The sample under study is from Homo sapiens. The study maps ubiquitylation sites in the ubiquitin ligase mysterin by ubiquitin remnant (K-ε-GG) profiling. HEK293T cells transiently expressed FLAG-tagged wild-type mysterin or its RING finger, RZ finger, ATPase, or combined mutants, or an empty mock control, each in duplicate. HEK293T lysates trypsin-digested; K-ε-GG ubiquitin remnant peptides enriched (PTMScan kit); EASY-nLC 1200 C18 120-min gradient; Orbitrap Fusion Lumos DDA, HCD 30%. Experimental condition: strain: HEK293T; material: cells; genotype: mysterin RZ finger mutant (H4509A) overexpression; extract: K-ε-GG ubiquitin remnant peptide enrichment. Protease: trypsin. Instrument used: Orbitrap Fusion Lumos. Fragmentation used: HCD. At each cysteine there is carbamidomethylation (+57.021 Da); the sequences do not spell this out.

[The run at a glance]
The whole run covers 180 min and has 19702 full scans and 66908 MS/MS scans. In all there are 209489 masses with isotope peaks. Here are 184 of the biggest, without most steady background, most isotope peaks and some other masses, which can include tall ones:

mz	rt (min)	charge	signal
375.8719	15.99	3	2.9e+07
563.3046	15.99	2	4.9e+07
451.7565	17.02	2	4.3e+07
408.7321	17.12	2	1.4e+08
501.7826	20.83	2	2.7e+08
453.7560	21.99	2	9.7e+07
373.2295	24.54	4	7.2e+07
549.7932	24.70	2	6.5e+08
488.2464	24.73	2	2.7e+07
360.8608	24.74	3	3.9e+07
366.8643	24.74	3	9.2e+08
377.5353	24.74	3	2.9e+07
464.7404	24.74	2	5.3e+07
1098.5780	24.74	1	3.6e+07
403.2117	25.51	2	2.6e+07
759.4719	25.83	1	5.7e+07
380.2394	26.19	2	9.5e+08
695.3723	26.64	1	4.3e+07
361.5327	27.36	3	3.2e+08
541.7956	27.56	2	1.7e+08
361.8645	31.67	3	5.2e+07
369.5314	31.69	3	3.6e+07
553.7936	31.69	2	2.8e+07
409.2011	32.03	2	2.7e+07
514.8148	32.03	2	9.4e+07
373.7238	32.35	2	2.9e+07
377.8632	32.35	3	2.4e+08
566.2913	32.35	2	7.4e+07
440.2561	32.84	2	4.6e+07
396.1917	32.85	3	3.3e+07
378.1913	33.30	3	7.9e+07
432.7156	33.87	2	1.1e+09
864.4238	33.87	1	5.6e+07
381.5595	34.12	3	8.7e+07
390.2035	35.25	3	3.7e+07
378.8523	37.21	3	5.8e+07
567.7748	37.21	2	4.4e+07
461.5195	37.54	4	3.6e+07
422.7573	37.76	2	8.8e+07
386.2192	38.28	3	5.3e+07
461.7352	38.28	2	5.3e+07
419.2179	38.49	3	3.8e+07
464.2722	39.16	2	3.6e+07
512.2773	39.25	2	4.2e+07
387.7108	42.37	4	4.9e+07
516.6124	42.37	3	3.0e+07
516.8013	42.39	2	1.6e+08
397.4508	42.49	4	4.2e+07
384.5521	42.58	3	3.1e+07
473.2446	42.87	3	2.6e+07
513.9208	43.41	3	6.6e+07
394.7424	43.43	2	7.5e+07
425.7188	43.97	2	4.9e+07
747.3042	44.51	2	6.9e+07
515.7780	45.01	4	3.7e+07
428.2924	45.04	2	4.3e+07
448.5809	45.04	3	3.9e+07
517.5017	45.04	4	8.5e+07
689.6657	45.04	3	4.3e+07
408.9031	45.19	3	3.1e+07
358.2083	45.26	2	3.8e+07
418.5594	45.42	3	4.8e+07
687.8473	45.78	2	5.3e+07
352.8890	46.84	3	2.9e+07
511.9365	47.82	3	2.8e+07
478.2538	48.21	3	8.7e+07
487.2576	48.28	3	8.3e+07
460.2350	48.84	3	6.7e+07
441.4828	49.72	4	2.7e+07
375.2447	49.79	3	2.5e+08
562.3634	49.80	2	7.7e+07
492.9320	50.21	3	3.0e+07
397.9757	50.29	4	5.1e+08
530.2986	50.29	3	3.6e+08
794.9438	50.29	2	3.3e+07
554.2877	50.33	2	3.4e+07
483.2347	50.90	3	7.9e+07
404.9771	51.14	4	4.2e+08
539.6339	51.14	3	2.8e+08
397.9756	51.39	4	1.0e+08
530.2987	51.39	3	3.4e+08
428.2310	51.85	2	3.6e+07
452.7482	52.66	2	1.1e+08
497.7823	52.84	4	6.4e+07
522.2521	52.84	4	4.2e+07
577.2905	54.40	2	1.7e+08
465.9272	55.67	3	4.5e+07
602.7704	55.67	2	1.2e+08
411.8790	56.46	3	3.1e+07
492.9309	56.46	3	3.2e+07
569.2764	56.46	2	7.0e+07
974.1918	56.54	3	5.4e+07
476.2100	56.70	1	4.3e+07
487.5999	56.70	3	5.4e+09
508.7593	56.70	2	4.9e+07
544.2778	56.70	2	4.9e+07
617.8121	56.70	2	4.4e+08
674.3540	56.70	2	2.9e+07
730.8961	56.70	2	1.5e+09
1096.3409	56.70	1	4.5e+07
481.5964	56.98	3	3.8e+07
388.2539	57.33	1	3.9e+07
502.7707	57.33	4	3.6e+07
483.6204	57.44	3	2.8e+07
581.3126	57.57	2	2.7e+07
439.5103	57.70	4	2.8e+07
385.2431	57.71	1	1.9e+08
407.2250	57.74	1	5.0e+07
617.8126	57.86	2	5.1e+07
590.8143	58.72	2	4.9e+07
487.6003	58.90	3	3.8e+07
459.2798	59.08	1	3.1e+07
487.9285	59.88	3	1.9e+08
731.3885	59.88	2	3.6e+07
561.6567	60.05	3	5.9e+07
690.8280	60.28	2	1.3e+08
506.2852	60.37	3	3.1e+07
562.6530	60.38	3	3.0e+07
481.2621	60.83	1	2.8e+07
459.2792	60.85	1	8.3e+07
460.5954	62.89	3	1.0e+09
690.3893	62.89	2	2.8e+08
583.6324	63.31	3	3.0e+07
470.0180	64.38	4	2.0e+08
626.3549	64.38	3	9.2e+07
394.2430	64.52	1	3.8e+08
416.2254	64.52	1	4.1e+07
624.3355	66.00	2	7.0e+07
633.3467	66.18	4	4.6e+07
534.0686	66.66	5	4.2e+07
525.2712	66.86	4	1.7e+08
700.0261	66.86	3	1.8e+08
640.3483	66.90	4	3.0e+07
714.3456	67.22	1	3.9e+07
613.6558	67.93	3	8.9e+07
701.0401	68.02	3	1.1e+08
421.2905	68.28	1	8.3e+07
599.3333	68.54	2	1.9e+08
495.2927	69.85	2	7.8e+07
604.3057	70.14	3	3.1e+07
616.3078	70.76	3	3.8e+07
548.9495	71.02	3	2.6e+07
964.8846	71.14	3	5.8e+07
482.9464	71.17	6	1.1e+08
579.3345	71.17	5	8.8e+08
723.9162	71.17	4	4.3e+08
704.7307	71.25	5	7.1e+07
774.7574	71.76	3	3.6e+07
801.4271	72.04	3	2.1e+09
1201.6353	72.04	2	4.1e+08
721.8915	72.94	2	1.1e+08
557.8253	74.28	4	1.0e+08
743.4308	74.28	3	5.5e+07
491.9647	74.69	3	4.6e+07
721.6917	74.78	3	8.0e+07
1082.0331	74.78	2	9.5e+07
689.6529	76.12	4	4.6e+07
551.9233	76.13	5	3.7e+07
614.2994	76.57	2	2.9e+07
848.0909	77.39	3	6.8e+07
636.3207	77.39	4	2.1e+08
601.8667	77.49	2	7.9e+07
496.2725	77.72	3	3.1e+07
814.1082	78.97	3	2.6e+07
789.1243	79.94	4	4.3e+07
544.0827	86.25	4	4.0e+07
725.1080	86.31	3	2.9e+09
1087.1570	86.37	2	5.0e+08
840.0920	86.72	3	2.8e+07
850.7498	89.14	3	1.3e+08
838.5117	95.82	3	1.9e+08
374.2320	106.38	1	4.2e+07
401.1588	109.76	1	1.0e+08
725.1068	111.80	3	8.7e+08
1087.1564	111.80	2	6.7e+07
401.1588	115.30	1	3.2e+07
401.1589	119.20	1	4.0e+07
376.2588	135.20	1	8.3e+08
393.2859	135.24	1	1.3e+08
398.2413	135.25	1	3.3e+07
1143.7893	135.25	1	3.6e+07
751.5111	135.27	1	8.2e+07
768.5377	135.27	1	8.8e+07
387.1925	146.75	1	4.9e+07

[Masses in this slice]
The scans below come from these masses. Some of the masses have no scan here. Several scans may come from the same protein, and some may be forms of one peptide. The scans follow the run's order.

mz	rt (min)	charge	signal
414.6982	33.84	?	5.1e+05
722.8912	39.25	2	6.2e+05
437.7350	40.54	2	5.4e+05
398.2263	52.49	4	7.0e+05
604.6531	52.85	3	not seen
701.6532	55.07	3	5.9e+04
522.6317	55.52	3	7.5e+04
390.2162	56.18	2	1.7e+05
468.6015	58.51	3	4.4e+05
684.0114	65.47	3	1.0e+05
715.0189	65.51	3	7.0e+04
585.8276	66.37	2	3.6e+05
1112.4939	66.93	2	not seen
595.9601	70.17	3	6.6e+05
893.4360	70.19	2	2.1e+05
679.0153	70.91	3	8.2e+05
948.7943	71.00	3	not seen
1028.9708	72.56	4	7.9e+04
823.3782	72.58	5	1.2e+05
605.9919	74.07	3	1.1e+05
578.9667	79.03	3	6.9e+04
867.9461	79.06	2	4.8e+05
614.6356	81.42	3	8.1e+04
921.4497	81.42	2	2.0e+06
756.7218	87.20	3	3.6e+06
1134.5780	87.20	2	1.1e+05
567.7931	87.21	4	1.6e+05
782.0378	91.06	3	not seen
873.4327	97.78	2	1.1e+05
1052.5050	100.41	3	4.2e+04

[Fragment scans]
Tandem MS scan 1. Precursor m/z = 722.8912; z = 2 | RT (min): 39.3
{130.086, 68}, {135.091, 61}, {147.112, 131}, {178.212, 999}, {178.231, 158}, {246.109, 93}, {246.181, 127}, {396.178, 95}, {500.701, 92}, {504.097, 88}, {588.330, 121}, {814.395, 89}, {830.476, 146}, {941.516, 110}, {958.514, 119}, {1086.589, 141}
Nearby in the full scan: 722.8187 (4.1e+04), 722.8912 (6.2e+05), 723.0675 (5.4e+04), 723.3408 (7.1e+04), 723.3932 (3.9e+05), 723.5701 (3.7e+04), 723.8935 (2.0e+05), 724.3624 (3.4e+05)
Peak assignments: {"y1-NH3": 130.09, "y1": 147.11, "b3": 246.11, "y2": 246.18, "y5": 588.33, "y6": 830.48, "y7-NH3": 941.52, "y7": 958.51, "y8": 1086.59}
ID: TSGLQQK[+114.0429]NVEVK [99%]

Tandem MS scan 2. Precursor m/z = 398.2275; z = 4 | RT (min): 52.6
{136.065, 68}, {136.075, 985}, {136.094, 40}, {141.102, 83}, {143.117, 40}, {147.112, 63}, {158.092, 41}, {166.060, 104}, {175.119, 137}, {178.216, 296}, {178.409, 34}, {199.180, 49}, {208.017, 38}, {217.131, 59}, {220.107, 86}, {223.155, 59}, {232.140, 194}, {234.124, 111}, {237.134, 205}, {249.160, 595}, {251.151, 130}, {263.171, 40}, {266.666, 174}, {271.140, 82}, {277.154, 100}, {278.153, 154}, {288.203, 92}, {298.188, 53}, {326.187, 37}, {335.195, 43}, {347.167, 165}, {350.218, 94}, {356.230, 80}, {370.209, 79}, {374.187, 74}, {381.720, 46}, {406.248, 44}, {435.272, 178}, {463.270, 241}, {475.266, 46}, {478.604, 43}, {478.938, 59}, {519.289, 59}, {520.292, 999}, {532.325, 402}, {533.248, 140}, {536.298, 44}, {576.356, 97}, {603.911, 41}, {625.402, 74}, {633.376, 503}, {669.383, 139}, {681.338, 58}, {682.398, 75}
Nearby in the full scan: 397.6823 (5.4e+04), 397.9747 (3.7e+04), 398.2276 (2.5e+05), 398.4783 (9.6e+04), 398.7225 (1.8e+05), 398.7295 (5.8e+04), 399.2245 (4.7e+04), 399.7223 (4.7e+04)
Peak assignments: {"y2-NH3 2+": 136.09, "y1-NH3": 158.09, "y1": 175.12, "b2": 237.13, "y4 2+": 266.67, "y2": 288.20, "y5 2+": 335.20, "b3": 350.22, "y3": 435.27, "y4": 532.33, "y5": 669.38}
ID: VHLSEK[+114.0429]IHPFIR [99%]

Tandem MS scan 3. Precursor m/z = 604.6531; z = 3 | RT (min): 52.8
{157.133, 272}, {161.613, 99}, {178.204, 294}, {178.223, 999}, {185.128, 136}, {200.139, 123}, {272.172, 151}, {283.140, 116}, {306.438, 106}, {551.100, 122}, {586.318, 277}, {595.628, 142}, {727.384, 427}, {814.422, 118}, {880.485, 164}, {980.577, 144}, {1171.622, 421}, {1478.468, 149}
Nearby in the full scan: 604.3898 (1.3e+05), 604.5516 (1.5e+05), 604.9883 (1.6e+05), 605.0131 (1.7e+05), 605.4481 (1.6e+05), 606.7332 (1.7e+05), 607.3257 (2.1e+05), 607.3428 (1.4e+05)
Peak assignments: {"a2": 157.13, "b2": 185.13, "y2": 272.17, "internal-PGQ": 283.14, "y9 2+": 586.32, "y12 2+": 727.38, "y14 2+": 814.42, "y9": 1171.62}
ID: ALSSPGQPSK[+114.0429]CVTIPR [90%]

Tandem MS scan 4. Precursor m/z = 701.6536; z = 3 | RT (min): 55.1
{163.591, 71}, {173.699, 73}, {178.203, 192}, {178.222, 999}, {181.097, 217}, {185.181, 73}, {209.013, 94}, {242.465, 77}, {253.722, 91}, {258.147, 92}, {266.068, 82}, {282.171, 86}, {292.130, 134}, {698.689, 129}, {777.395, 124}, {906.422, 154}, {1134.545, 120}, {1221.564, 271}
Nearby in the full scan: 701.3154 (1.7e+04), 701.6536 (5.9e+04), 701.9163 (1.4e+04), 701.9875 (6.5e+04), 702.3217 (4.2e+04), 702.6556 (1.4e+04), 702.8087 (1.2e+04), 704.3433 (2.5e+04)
Peak assignments: {"y2-NH3": 258.15, "b2": 292.13, "y5": 777.40, "y6": 906.42, "y8": 1134.55, "y9": 1221.56}
ID: YQSFNNQSDLEK[+114.0429]EMQK [90%]

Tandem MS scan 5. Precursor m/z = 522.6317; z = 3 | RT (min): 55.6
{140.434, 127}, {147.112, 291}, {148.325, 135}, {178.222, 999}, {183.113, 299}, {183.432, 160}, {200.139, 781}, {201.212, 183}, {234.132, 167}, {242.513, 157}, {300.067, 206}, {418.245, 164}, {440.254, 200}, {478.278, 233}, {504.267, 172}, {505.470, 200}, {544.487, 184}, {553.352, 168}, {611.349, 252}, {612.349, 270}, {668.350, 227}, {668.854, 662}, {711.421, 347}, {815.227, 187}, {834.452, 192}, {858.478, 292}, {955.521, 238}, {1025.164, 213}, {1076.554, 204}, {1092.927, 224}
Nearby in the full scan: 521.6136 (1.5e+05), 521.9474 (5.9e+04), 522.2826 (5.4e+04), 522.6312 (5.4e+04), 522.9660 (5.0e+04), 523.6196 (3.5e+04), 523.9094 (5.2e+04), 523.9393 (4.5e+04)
Peak assignments: {"y1": 147.11, "y4": 440.25, "y9 2+": 478.28, "y5": 553.35, "b5": 611.35, "y7": 711.42, "y8": 858.48, "y9": 955.52}
ID: TGK[+114.0429]PLPFGTLGVHK [90%]

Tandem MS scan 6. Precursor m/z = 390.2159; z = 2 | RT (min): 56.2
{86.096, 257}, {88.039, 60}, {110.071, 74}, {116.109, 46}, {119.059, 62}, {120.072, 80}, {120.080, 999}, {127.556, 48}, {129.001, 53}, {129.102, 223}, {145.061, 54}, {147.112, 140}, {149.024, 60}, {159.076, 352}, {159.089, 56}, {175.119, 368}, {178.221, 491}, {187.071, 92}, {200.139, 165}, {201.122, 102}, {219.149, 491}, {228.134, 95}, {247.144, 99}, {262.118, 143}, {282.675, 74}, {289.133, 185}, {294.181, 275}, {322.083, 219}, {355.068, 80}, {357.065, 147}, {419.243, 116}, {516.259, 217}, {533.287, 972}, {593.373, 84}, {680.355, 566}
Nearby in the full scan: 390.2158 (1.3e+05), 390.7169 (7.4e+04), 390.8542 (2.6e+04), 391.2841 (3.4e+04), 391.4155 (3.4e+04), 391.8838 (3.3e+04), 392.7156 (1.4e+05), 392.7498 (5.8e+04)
Peak assignments: none
ID: not identified

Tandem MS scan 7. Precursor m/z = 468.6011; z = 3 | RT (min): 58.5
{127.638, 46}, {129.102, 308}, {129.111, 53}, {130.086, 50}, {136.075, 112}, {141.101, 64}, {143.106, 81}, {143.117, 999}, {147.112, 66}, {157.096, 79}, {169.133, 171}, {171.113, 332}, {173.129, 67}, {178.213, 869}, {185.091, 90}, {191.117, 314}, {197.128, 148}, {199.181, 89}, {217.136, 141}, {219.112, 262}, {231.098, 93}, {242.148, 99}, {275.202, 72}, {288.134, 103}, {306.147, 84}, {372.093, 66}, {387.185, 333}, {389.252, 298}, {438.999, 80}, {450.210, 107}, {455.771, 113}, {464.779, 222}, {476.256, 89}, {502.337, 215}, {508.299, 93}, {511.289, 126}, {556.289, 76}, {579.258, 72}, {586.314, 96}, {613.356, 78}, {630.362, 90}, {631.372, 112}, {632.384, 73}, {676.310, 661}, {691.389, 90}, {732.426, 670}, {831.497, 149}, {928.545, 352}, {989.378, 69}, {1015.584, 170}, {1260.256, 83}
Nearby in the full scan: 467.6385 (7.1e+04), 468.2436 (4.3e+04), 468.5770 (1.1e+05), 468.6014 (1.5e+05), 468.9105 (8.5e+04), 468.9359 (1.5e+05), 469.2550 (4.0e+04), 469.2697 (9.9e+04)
Peak assignments: {"y1-H2O": 129.10, "y1-NH3": 130.09, "a2": 143.12, "y1": 147.11, "internal-SP-CO": 157.10, "internal-PV-CO": 169.13, "b2": 171.11, "internal-SP": 185.09, "internal-AF-CO": 191.12, "internal-PV": 197.13, "internal-AF": 219.11, "internal-TE": 231.10, "b3": 242.15, "internal-AFS-H2O": 288.13, "internal-AFS": 306.15, "y2": 389.25, "y7-H2O 2+": 455.77, "y7 2+": 464.78, "b5": 476.26, "y3": 502.34, "y8 2+": 508.30, "y4": 631.37, "y5": 732.43, "y6": 831.50, "y7": 928.55, "y8": 1015.58}
ID: AVAFSPVTELK[+114.0429]K [99%]

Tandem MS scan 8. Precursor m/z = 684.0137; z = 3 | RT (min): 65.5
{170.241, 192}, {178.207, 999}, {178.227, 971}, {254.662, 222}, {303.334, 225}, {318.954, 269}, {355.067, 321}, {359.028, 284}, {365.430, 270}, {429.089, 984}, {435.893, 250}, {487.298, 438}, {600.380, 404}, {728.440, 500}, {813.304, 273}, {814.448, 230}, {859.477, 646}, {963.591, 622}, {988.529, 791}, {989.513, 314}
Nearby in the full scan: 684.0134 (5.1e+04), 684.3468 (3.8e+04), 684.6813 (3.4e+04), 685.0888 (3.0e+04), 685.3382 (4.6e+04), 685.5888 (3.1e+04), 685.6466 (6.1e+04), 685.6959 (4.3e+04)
Peak assignments: {"y4": 487.30, "y5": 600.38, "y6": 728.44, "y7": 859.48, "y8": 988.53}
ID: AM[+15.9949]M[+15.9949]VQK[+114.0429]NIEMQLQAIR [90%]

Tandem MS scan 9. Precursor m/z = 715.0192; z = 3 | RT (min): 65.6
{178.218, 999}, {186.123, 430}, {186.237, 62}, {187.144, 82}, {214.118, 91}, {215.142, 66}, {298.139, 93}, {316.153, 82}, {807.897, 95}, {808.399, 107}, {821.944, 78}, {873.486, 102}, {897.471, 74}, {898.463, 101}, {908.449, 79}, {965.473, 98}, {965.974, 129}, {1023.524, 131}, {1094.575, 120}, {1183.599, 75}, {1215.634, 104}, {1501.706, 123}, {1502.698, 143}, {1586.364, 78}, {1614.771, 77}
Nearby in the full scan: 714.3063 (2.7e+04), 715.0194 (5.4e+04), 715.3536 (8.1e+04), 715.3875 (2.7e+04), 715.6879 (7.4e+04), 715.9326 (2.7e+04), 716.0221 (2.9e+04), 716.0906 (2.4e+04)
Peak assignments: none
ID: no confident match

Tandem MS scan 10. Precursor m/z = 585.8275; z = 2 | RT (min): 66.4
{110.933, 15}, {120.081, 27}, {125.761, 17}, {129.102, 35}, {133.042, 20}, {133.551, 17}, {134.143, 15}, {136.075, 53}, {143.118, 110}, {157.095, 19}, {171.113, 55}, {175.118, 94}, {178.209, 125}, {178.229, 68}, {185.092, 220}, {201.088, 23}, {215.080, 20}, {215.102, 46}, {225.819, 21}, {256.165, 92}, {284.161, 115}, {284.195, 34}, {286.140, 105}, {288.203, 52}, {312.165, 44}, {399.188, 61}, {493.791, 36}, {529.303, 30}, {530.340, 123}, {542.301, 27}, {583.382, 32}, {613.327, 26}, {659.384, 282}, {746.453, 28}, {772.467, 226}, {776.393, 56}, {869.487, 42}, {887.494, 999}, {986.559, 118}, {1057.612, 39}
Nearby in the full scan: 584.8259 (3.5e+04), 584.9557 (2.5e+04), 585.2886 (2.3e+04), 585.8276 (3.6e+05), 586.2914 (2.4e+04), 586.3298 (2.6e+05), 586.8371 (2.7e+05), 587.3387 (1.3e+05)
Peak assignments: {"internal-AV-CO": 143.12, "a2": 157.10, "internal-AV": 171.11, "y1": 175.12, "b2": 185.09, "internal-VD": 215.10, "a3": 256.17, "b3": 284.16, "internal-AVD": 286.14, "y2": 288.20, "b4": 399.19, "y7 2+": 493.79, "y8 2+": 529.30, "y3": 530.34, "y4": 659.38, "y5": 772.47, "y6-H2O": 869.49, "y6": 887.49, "y7": 986.56}
ID: [+42.0106]-AAVDLEK[+114.0429]LR [99%]

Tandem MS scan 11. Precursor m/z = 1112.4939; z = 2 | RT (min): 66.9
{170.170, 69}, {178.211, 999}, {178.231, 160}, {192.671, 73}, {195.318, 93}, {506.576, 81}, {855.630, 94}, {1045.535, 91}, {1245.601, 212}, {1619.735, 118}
Peak assignments: {"y8": 1045.54, "y10": 1245.60, "y13": 1619.74}
ID: VDENFDCVEADDVEGK[+114.0429]IR [60%]; or something unlisted [40%]

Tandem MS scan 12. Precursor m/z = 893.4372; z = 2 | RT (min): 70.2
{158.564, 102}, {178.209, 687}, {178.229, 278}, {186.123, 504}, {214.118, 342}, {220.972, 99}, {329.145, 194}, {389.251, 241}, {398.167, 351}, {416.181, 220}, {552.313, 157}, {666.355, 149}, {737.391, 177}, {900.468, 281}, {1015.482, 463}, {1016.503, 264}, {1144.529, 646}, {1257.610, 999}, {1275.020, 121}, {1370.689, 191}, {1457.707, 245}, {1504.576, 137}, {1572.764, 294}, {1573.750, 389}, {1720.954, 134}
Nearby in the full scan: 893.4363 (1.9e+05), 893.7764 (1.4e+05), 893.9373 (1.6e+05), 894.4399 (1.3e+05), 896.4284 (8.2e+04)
Peak assignments: {"a2": 186.12, "b2": 214.12, "b3": 329.15, "y2": 389.25, "b4-H2O": 398.17, "b4": 416.18, "y3": 552.31, "y4": 666.36, "y5": 737.39, "y6": 900.47, "y7": 1015.48, "y8": 1144.53, "y9": 1257.61, "y10": 1370.69, "y11": 1457.71, "y12": 1572.76}
ID: NVDSILEDYANYK[+114.0429]K [95%]

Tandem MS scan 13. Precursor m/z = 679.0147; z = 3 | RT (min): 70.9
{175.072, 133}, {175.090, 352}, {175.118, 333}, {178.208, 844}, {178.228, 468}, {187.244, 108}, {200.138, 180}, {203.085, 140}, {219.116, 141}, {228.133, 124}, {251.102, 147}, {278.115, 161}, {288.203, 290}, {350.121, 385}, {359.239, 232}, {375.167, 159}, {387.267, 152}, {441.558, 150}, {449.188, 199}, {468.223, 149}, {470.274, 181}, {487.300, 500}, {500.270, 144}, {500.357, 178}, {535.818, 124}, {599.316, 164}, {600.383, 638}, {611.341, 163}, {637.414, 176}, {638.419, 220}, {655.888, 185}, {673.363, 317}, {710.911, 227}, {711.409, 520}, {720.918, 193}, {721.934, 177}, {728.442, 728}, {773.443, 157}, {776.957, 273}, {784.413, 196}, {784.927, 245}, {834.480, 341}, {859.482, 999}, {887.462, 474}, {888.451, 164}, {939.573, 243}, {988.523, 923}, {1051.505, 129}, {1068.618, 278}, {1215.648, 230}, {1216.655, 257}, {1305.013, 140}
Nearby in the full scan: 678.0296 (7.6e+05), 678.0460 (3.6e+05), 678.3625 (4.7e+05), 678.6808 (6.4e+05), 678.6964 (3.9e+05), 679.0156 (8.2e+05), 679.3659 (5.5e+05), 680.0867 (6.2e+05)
Peak assignments: {"a2": 175.09, "y1": 175.12, "internal-VQ-CO": 200.14, "b2": 203.09, "internal-VQ": 228.13, "y2": 288.20, "b3": 350.12, "y3": 359.24, "internal-M[+15.9949]VQ": 375.17, "b4": 449.19, "y4-NH3": 470.27, "y4": 487.30, "internal-K[+114.0429]NIE": 599.32, "y5": 600.38, "y6-NH3": 711.41, "y6": 728.44, "y7": 859.48, "y8": 988.52, "y10": 1215.65, "y10 isotope": 1216.66}
ID: AMM[+15.9949]VQK[+114.0429]NIEMQLQAIR selected as M+1 [95%]

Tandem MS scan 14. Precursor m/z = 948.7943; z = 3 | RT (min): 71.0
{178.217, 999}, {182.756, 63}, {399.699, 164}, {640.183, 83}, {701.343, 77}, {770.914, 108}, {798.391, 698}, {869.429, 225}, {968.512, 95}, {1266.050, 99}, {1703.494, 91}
Peak assignments: {"y6 2+": 399.70, "y5": 701.34, "y6": 798.39, "y7": 869.43}
ID: YLAK[+114.0429]NSATLFSASDYEVAPPEYHR selected as M+1 [60%]; or something unlisted [40%]

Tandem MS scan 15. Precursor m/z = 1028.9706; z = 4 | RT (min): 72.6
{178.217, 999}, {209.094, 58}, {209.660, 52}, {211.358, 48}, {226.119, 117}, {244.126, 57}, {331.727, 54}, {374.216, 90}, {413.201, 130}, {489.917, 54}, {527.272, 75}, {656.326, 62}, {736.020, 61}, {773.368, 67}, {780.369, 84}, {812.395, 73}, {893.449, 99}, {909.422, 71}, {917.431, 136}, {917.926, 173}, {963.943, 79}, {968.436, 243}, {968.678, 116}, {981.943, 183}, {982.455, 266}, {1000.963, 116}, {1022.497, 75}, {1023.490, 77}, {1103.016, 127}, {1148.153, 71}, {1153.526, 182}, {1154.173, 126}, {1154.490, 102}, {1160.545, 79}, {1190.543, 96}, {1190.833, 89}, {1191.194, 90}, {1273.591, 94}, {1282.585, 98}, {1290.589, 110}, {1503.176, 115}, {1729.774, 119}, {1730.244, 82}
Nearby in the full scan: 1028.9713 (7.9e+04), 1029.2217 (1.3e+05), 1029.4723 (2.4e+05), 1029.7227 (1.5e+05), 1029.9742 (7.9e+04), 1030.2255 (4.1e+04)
Peak assignments: {"b2-H2O": 226.12, "b2": 244.13, "y3": 374.22, "internal-PSVE": 413.20, "b5": 527.27, "b6": 656.33, "y14 2+": 773.37, "y7": 780.37, "y8": 893.45, "y17 2+": 917.43, "y17 2+ isotope": 917.93, "y18 2+": 981.94, "y19 2+": 1103.02, "b11": 1273.59, "y33 3+": 1290.59, "y16-NH3": 1729.77, "b30-H2O 2+": 1730.24}
ID: DKPSVEPVEEYDYEDLK[+114.0429]ESSNSVSNHQLSGFDQAR [90%]

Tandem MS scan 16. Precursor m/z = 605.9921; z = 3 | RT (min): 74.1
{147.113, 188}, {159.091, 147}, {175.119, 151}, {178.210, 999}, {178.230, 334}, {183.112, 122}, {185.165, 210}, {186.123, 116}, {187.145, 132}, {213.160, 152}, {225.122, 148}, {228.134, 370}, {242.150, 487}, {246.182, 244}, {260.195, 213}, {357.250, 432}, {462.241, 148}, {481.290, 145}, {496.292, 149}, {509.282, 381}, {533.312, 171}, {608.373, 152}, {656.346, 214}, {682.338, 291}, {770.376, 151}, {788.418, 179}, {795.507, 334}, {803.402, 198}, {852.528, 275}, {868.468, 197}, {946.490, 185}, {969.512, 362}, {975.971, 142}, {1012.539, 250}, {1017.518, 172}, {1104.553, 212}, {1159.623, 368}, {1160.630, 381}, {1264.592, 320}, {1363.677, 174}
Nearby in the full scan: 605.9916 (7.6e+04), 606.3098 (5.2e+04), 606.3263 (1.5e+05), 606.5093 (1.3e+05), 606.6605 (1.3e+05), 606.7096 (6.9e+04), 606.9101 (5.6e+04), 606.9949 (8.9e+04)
Peak assignments: {"y1": 147.11, "b2": 228.13, "y2": 260.20, "y3": 357.25, "b13-NH3 2+": 770.38, "y6": 795.51, "y7": 852.53, "y9": 1159.62, "y9 isotope": 1160.63}
ID: INVGCIFCGPK[+114.0429]VPIK [99%]

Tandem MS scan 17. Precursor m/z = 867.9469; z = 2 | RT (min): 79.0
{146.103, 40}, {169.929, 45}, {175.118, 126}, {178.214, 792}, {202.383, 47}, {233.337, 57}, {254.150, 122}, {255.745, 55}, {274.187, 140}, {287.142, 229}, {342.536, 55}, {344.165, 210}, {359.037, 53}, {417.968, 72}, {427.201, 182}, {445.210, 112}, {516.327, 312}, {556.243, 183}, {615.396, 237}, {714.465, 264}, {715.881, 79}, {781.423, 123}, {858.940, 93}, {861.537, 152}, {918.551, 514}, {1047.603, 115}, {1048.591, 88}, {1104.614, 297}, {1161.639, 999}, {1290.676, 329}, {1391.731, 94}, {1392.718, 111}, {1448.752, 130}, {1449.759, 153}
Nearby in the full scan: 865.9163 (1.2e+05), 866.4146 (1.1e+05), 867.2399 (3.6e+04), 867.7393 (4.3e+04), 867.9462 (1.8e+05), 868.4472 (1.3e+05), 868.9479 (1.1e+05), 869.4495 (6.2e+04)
Peak assignments: {"y1": 175.12, "y2": 274.19, "b2": 287.14, "b3": 344.17, "b4-H2O": 427.20, "b4": 445.21, "y3": 516.33, "b5-H2O": 556.24, "y4": 615.40, "y5": 714.47, "y13-H2O 2+": 715.88, "y14 2+": 781.42, "parent-H2O 2+": 858.94, "y6": 861.54, "y7": 918.55, "y8": 1047.60, "y9": 1104.61, "y10": 1161.64, "y11": 1290.68, "y12": 1391.73, "y13": 1448.75, "y13 isotope": 1449.76}
ID: [+42.0106]-MLGTEGGEGFVVK[+114.0429]VR [99%]

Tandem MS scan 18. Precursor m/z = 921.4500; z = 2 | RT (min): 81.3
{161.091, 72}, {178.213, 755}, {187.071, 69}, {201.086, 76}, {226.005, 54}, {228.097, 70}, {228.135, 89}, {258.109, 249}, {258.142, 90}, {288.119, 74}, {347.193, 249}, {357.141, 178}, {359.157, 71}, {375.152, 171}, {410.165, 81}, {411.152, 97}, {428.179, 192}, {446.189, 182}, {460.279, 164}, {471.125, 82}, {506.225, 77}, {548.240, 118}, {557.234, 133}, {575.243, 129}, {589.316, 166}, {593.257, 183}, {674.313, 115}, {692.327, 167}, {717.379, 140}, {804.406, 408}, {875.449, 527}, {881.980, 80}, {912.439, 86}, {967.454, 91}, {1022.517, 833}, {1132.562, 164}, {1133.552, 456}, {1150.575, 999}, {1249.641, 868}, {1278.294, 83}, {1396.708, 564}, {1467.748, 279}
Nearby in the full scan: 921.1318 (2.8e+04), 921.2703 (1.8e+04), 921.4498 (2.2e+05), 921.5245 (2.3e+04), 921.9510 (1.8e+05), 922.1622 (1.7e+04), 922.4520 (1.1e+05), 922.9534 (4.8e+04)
Peak assignments: {"a2": 161.09, "internal-GE": 187.07, "internal-EA": 201.09, "b3-H2O": 228.10, "internal-VQ": 228.14, "internal-QE": 258.11, "y2-H2O": 258.14, "internal-TGE": 288.12, "y3": 347.19, "b4-H2O": 357.14, "internal-TGEA": 359.16, "b4": 375.15, "b5-H2O": 428.18, "b5": 446.19, "y4": 460.28, "b6-H2O": 575.24, "y5": 589.32, "b6": 593.26, "b7-H2O": 674.31, "b7": 692.33, "y6": 717.38, "y7": 804.41, "y8": 875.45, "parent-H2O 2+": 912.44, "b9": 967.45, "y9": 1022.52, "y10-H2O": 1132.56, "y10-NH3": 1133.55, "y10": 1150.58, "y11": 1249.64, "y12": 1396.71, "y13": 1467.75}
ID: STGEAFVQFASQEIAEK [99%]

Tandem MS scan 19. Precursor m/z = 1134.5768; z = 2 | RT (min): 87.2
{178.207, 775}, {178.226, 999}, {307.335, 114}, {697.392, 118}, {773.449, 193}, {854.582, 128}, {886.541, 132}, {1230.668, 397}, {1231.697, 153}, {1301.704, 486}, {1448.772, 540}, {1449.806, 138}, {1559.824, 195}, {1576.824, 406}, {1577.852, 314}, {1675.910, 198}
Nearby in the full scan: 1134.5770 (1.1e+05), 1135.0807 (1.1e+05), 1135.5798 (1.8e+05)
Relative to scan 18, the neutral mass is about 426.25 Da heavier. Shifted by that mass: scan 18's y3 to 773.45 (y6 here), y4 to 886.54 (y7 here), y7 to 1230.67 (y10 here), y8 to 1301.70 (y11 here), y9 to 1448.77 (y12 here).
Peak assignments: {"y6": 773.45, "y7": 886.54, "y10": 1230.67, "y11": 1301.70, "y12": 1448.77, "y13": 1576.82, "y14": 1675.91}
ID: STGEAFVQFASQEIAEK[+114.0429]ALK [75%]; or STGEAFVQFASQEIAEKALK[+114.0429] [15%]

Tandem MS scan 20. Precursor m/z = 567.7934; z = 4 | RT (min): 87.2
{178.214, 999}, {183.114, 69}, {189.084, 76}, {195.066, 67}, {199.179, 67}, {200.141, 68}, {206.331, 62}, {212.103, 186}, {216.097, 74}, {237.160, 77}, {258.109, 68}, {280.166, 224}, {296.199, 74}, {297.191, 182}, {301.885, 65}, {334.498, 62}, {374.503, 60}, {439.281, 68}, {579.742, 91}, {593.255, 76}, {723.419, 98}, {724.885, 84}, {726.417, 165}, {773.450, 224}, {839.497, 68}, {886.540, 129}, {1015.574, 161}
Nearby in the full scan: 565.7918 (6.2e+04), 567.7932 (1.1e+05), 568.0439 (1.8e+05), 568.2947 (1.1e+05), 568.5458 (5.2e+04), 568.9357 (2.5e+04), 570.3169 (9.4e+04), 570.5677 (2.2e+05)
Relative to scan 18, the neutral mass is about 426.26 Da heavier. The peaks in common include that scan's b6. Moved by the same mass: that scan's y3 to 773.45 (y6 here), y4 to 886.54 (y7 here), y5 to 1015.57 (y8 here).
Peak assignments: {"b2": 189.08, "internal-GEA": 258.11, "b6": 593.26, "y12 2+": 724.89, "y6": 773.45, "y7": 886.54, "y8": 1015.57}
ID: STGEAFVQFASQEIAEK[+114.0429]ALK [85%]; or something unlisted [15%]

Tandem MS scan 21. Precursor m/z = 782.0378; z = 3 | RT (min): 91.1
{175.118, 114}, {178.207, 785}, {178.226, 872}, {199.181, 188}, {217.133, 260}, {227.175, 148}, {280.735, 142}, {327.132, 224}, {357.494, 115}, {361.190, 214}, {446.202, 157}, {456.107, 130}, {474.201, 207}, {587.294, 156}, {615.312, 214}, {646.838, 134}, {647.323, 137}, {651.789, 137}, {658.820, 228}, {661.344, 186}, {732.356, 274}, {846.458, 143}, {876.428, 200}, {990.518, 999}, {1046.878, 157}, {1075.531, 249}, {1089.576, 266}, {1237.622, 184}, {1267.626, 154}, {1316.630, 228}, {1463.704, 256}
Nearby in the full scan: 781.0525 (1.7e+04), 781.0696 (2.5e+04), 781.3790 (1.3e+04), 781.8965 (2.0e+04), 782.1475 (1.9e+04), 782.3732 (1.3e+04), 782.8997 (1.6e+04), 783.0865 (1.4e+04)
Peak assignments: {"y1": 175.12, "y10 2+": 658.82, "y6": 732.36, "y10": 1316.63, "y11": 1463.70}
ID: MCTIRMSFVK[+114.0429]GWGAEYHR selected as M+1 [60%]; or LLAEMSSFCGDMEKLETNLR [5%]; or something unlisted [35%]

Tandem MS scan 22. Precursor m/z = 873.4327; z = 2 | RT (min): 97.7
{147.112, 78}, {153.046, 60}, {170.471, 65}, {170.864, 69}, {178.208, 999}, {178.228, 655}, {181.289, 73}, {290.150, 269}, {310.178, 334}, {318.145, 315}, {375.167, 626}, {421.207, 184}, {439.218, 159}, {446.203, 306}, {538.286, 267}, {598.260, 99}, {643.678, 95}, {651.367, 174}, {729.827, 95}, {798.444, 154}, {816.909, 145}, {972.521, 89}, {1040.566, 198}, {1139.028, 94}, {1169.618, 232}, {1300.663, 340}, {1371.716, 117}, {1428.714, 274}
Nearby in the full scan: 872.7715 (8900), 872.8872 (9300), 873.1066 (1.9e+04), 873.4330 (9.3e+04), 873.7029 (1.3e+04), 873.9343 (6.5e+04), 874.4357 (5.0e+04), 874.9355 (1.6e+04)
Peak assignments: {"y1": 147.11, "a3": 290.15, "y2": 310.18, "b3": 318.15, "b4": 375.17, "y3-H2O": 421.21, "y3": 439.22, "b5": 446.20, "y4": 538.29, "y5": 651.37, "y6": 798.44, "y13 2+": 816.91, "y7": 1040.57, "y8": 1169.62, "y9": 1300.66, "y10": 1371.72, "y11": 1428.71}
ID: [+42.0106]-AGFGAMEK[+114.0429]FLVEYK [99%]

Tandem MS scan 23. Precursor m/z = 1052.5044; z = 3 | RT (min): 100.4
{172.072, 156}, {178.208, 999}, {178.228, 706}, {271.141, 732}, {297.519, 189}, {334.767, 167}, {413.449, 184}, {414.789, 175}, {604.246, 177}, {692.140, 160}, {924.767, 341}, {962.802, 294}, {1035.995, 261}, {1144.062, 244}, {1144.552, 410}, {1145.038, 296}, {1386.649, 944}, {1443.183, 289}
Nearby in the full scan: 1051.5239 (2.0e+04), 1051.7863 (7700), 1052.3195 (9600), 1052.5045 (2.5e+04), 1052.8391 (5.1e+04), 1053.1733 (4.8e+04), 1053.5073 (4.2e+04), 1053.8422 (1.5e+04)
Peak assignments: {"b2": 172.07, "b3": 271.14, "y17 2+": 1036.00, "y19 2+": 1144.06, "y23 2+": 1386.65, "y24 2+": 1443.18}
ID: NGVLPDCLTDGSDVVSDLEHEEMK[+114.0429]ILR [60%]; or something unlisted [40%]

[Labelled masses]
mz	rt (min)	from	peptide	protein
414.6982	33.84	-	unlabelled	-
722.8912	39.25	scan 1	TSGLQQK[+114.0429]NVEVK	MORF4L1
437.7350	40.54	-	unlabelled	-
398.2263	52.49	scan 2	VHLSEK[+114.0429]IHPFIR	PRIM1
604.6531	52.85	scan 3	ALSSPGQPSK[+114.0429]CVTIPR	SMAD5
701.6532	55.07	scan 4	YQSFNNQSDLEK[+114.0429]EMQK	PRIM1
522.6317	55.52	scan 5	TGK[+114.0429]PLPFGTLGVHK	LIG3
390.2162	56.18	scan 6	unlabelled	-
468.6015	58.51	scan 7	AVAFSPVTELK[+114.0429]K	PFKL
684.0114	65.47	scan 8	AM[+15.9949]M[+15.9949]VQK[+114.0429]NIEMQLQAIR	CFAP36
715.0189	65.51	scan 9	unlabelled	-
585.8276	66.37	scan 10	[+42.0106]-AAVDLEK[+114.0429]LR	PFKL
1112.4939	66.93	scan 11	VDENFDCVEADDVEGK[+114.0429]IR (uncertain)	HAT1, if the peptide is right
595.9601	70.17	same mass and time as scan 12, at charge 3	NVDSILEDYANYK[+114.0429]K	MORF4L1
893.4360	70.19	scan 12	NVDSILEDYANYK[+114.0429]K	MORF4L1
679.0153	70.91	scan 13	AMM[+15.9949]VQK[+114.0429]NIEMQLQAIR selected as M+1	CFAP36
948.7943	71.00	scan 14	YLAK[+114.0429]NSATLFSASDYEVAPPEYHR selected as M+1 (uncertain)	MORF4L1, if the peptide is right
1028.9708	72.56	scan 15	DKPSVEPVEEYDYEDLK[+114.0429]ESSNSVSNHQLSGFDQAR	HBS1L
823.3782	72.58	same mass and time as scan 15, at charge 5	DKPSVEPVEEYDYEDLK[+114.0429]ESSNSVSNHQLSGFDQAR	HBS1L
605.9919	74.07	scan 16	INVGCIFCGPK[+114.0429]VPIK	HBS1L
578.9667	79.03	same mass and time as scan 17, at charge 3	[+42.0106]-MLGTEGGEGFVVK[+114.0429]VR	HNRNPH1
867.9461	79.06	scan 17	[+42.0106]-MLGTEGGEGFVVK[+114.0429]VR	HNRNPH1
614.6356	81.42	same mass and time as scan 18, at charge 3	STGEAFVQFASQEIAEK	HNRNPH1 (or a close relative)
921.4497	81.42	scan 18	STGEAFVQFASQEIAEK	HNRNPH1 (or a close relative)
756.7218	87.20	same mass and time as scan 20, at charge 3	STGEAFVQFASQEIAEK[+114.0429]ALK	HNRNPH1 (or a close relative)
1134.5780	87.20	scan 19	STGEAFVQFASQEIAEK[+114.0429]ALK (site uncertain)	HNRNPH1 (or a close relative)
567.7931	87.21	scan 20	STGEAFVQFASQEIAEK[+114.0429]ALK	HNRNPH1 (or a close relative)
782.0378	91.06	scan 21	MCTIRMSFVK[+114.0429]GWGAEYHR selected as M+1 (uncertain)	SMAD5 (or a close relative), if the peptide is right
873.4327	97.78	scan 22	[+42.0106]-AGFGAMEK[+114.0429]FLVEYK	HAT1
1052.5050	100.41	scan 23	NGVLPDCLTDGSDVVSDLEHEEMK[+114.0429]ILR (uncertain)	CFAP36, if the peptide is right

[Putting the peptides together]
- Scans 1 and 12: 2 peptides of Mortality factor 4-like protein 1 (MORF4L1, Q9UBU8). These scans cover residues 137-148 and 228-241 of its 362 residues. Scan 14 may belong here too.
- Scans 2 and 4: 2 peptides of DNA primase small subunit (PRIM1, P49642). These scans cover residues 57-72 and 202-213 of its 420 residues.
- Scans 7 and 10: 2 peptides of ATP-dependent 6-phosphofructokinase, liver type (PFKL, P17858). These scans cover residues 2-10 and 716-727 of its 780 residues.
- Scans 15 and 16: 2 peptides of HBS1-like protein (HBS1L, Q9Y450). These scans cover residues 46-80 and 562-576 of its 684 residues.
- Scans 17, 18, 19 and 20: 3 peptides of Heterogeneous nuclear ribonucleoprotein H (HNRNPH1, P31943). These scans cover residues 2-16 and 151-170 of its 449 residues. 2 of the peptides could also come from a close relative.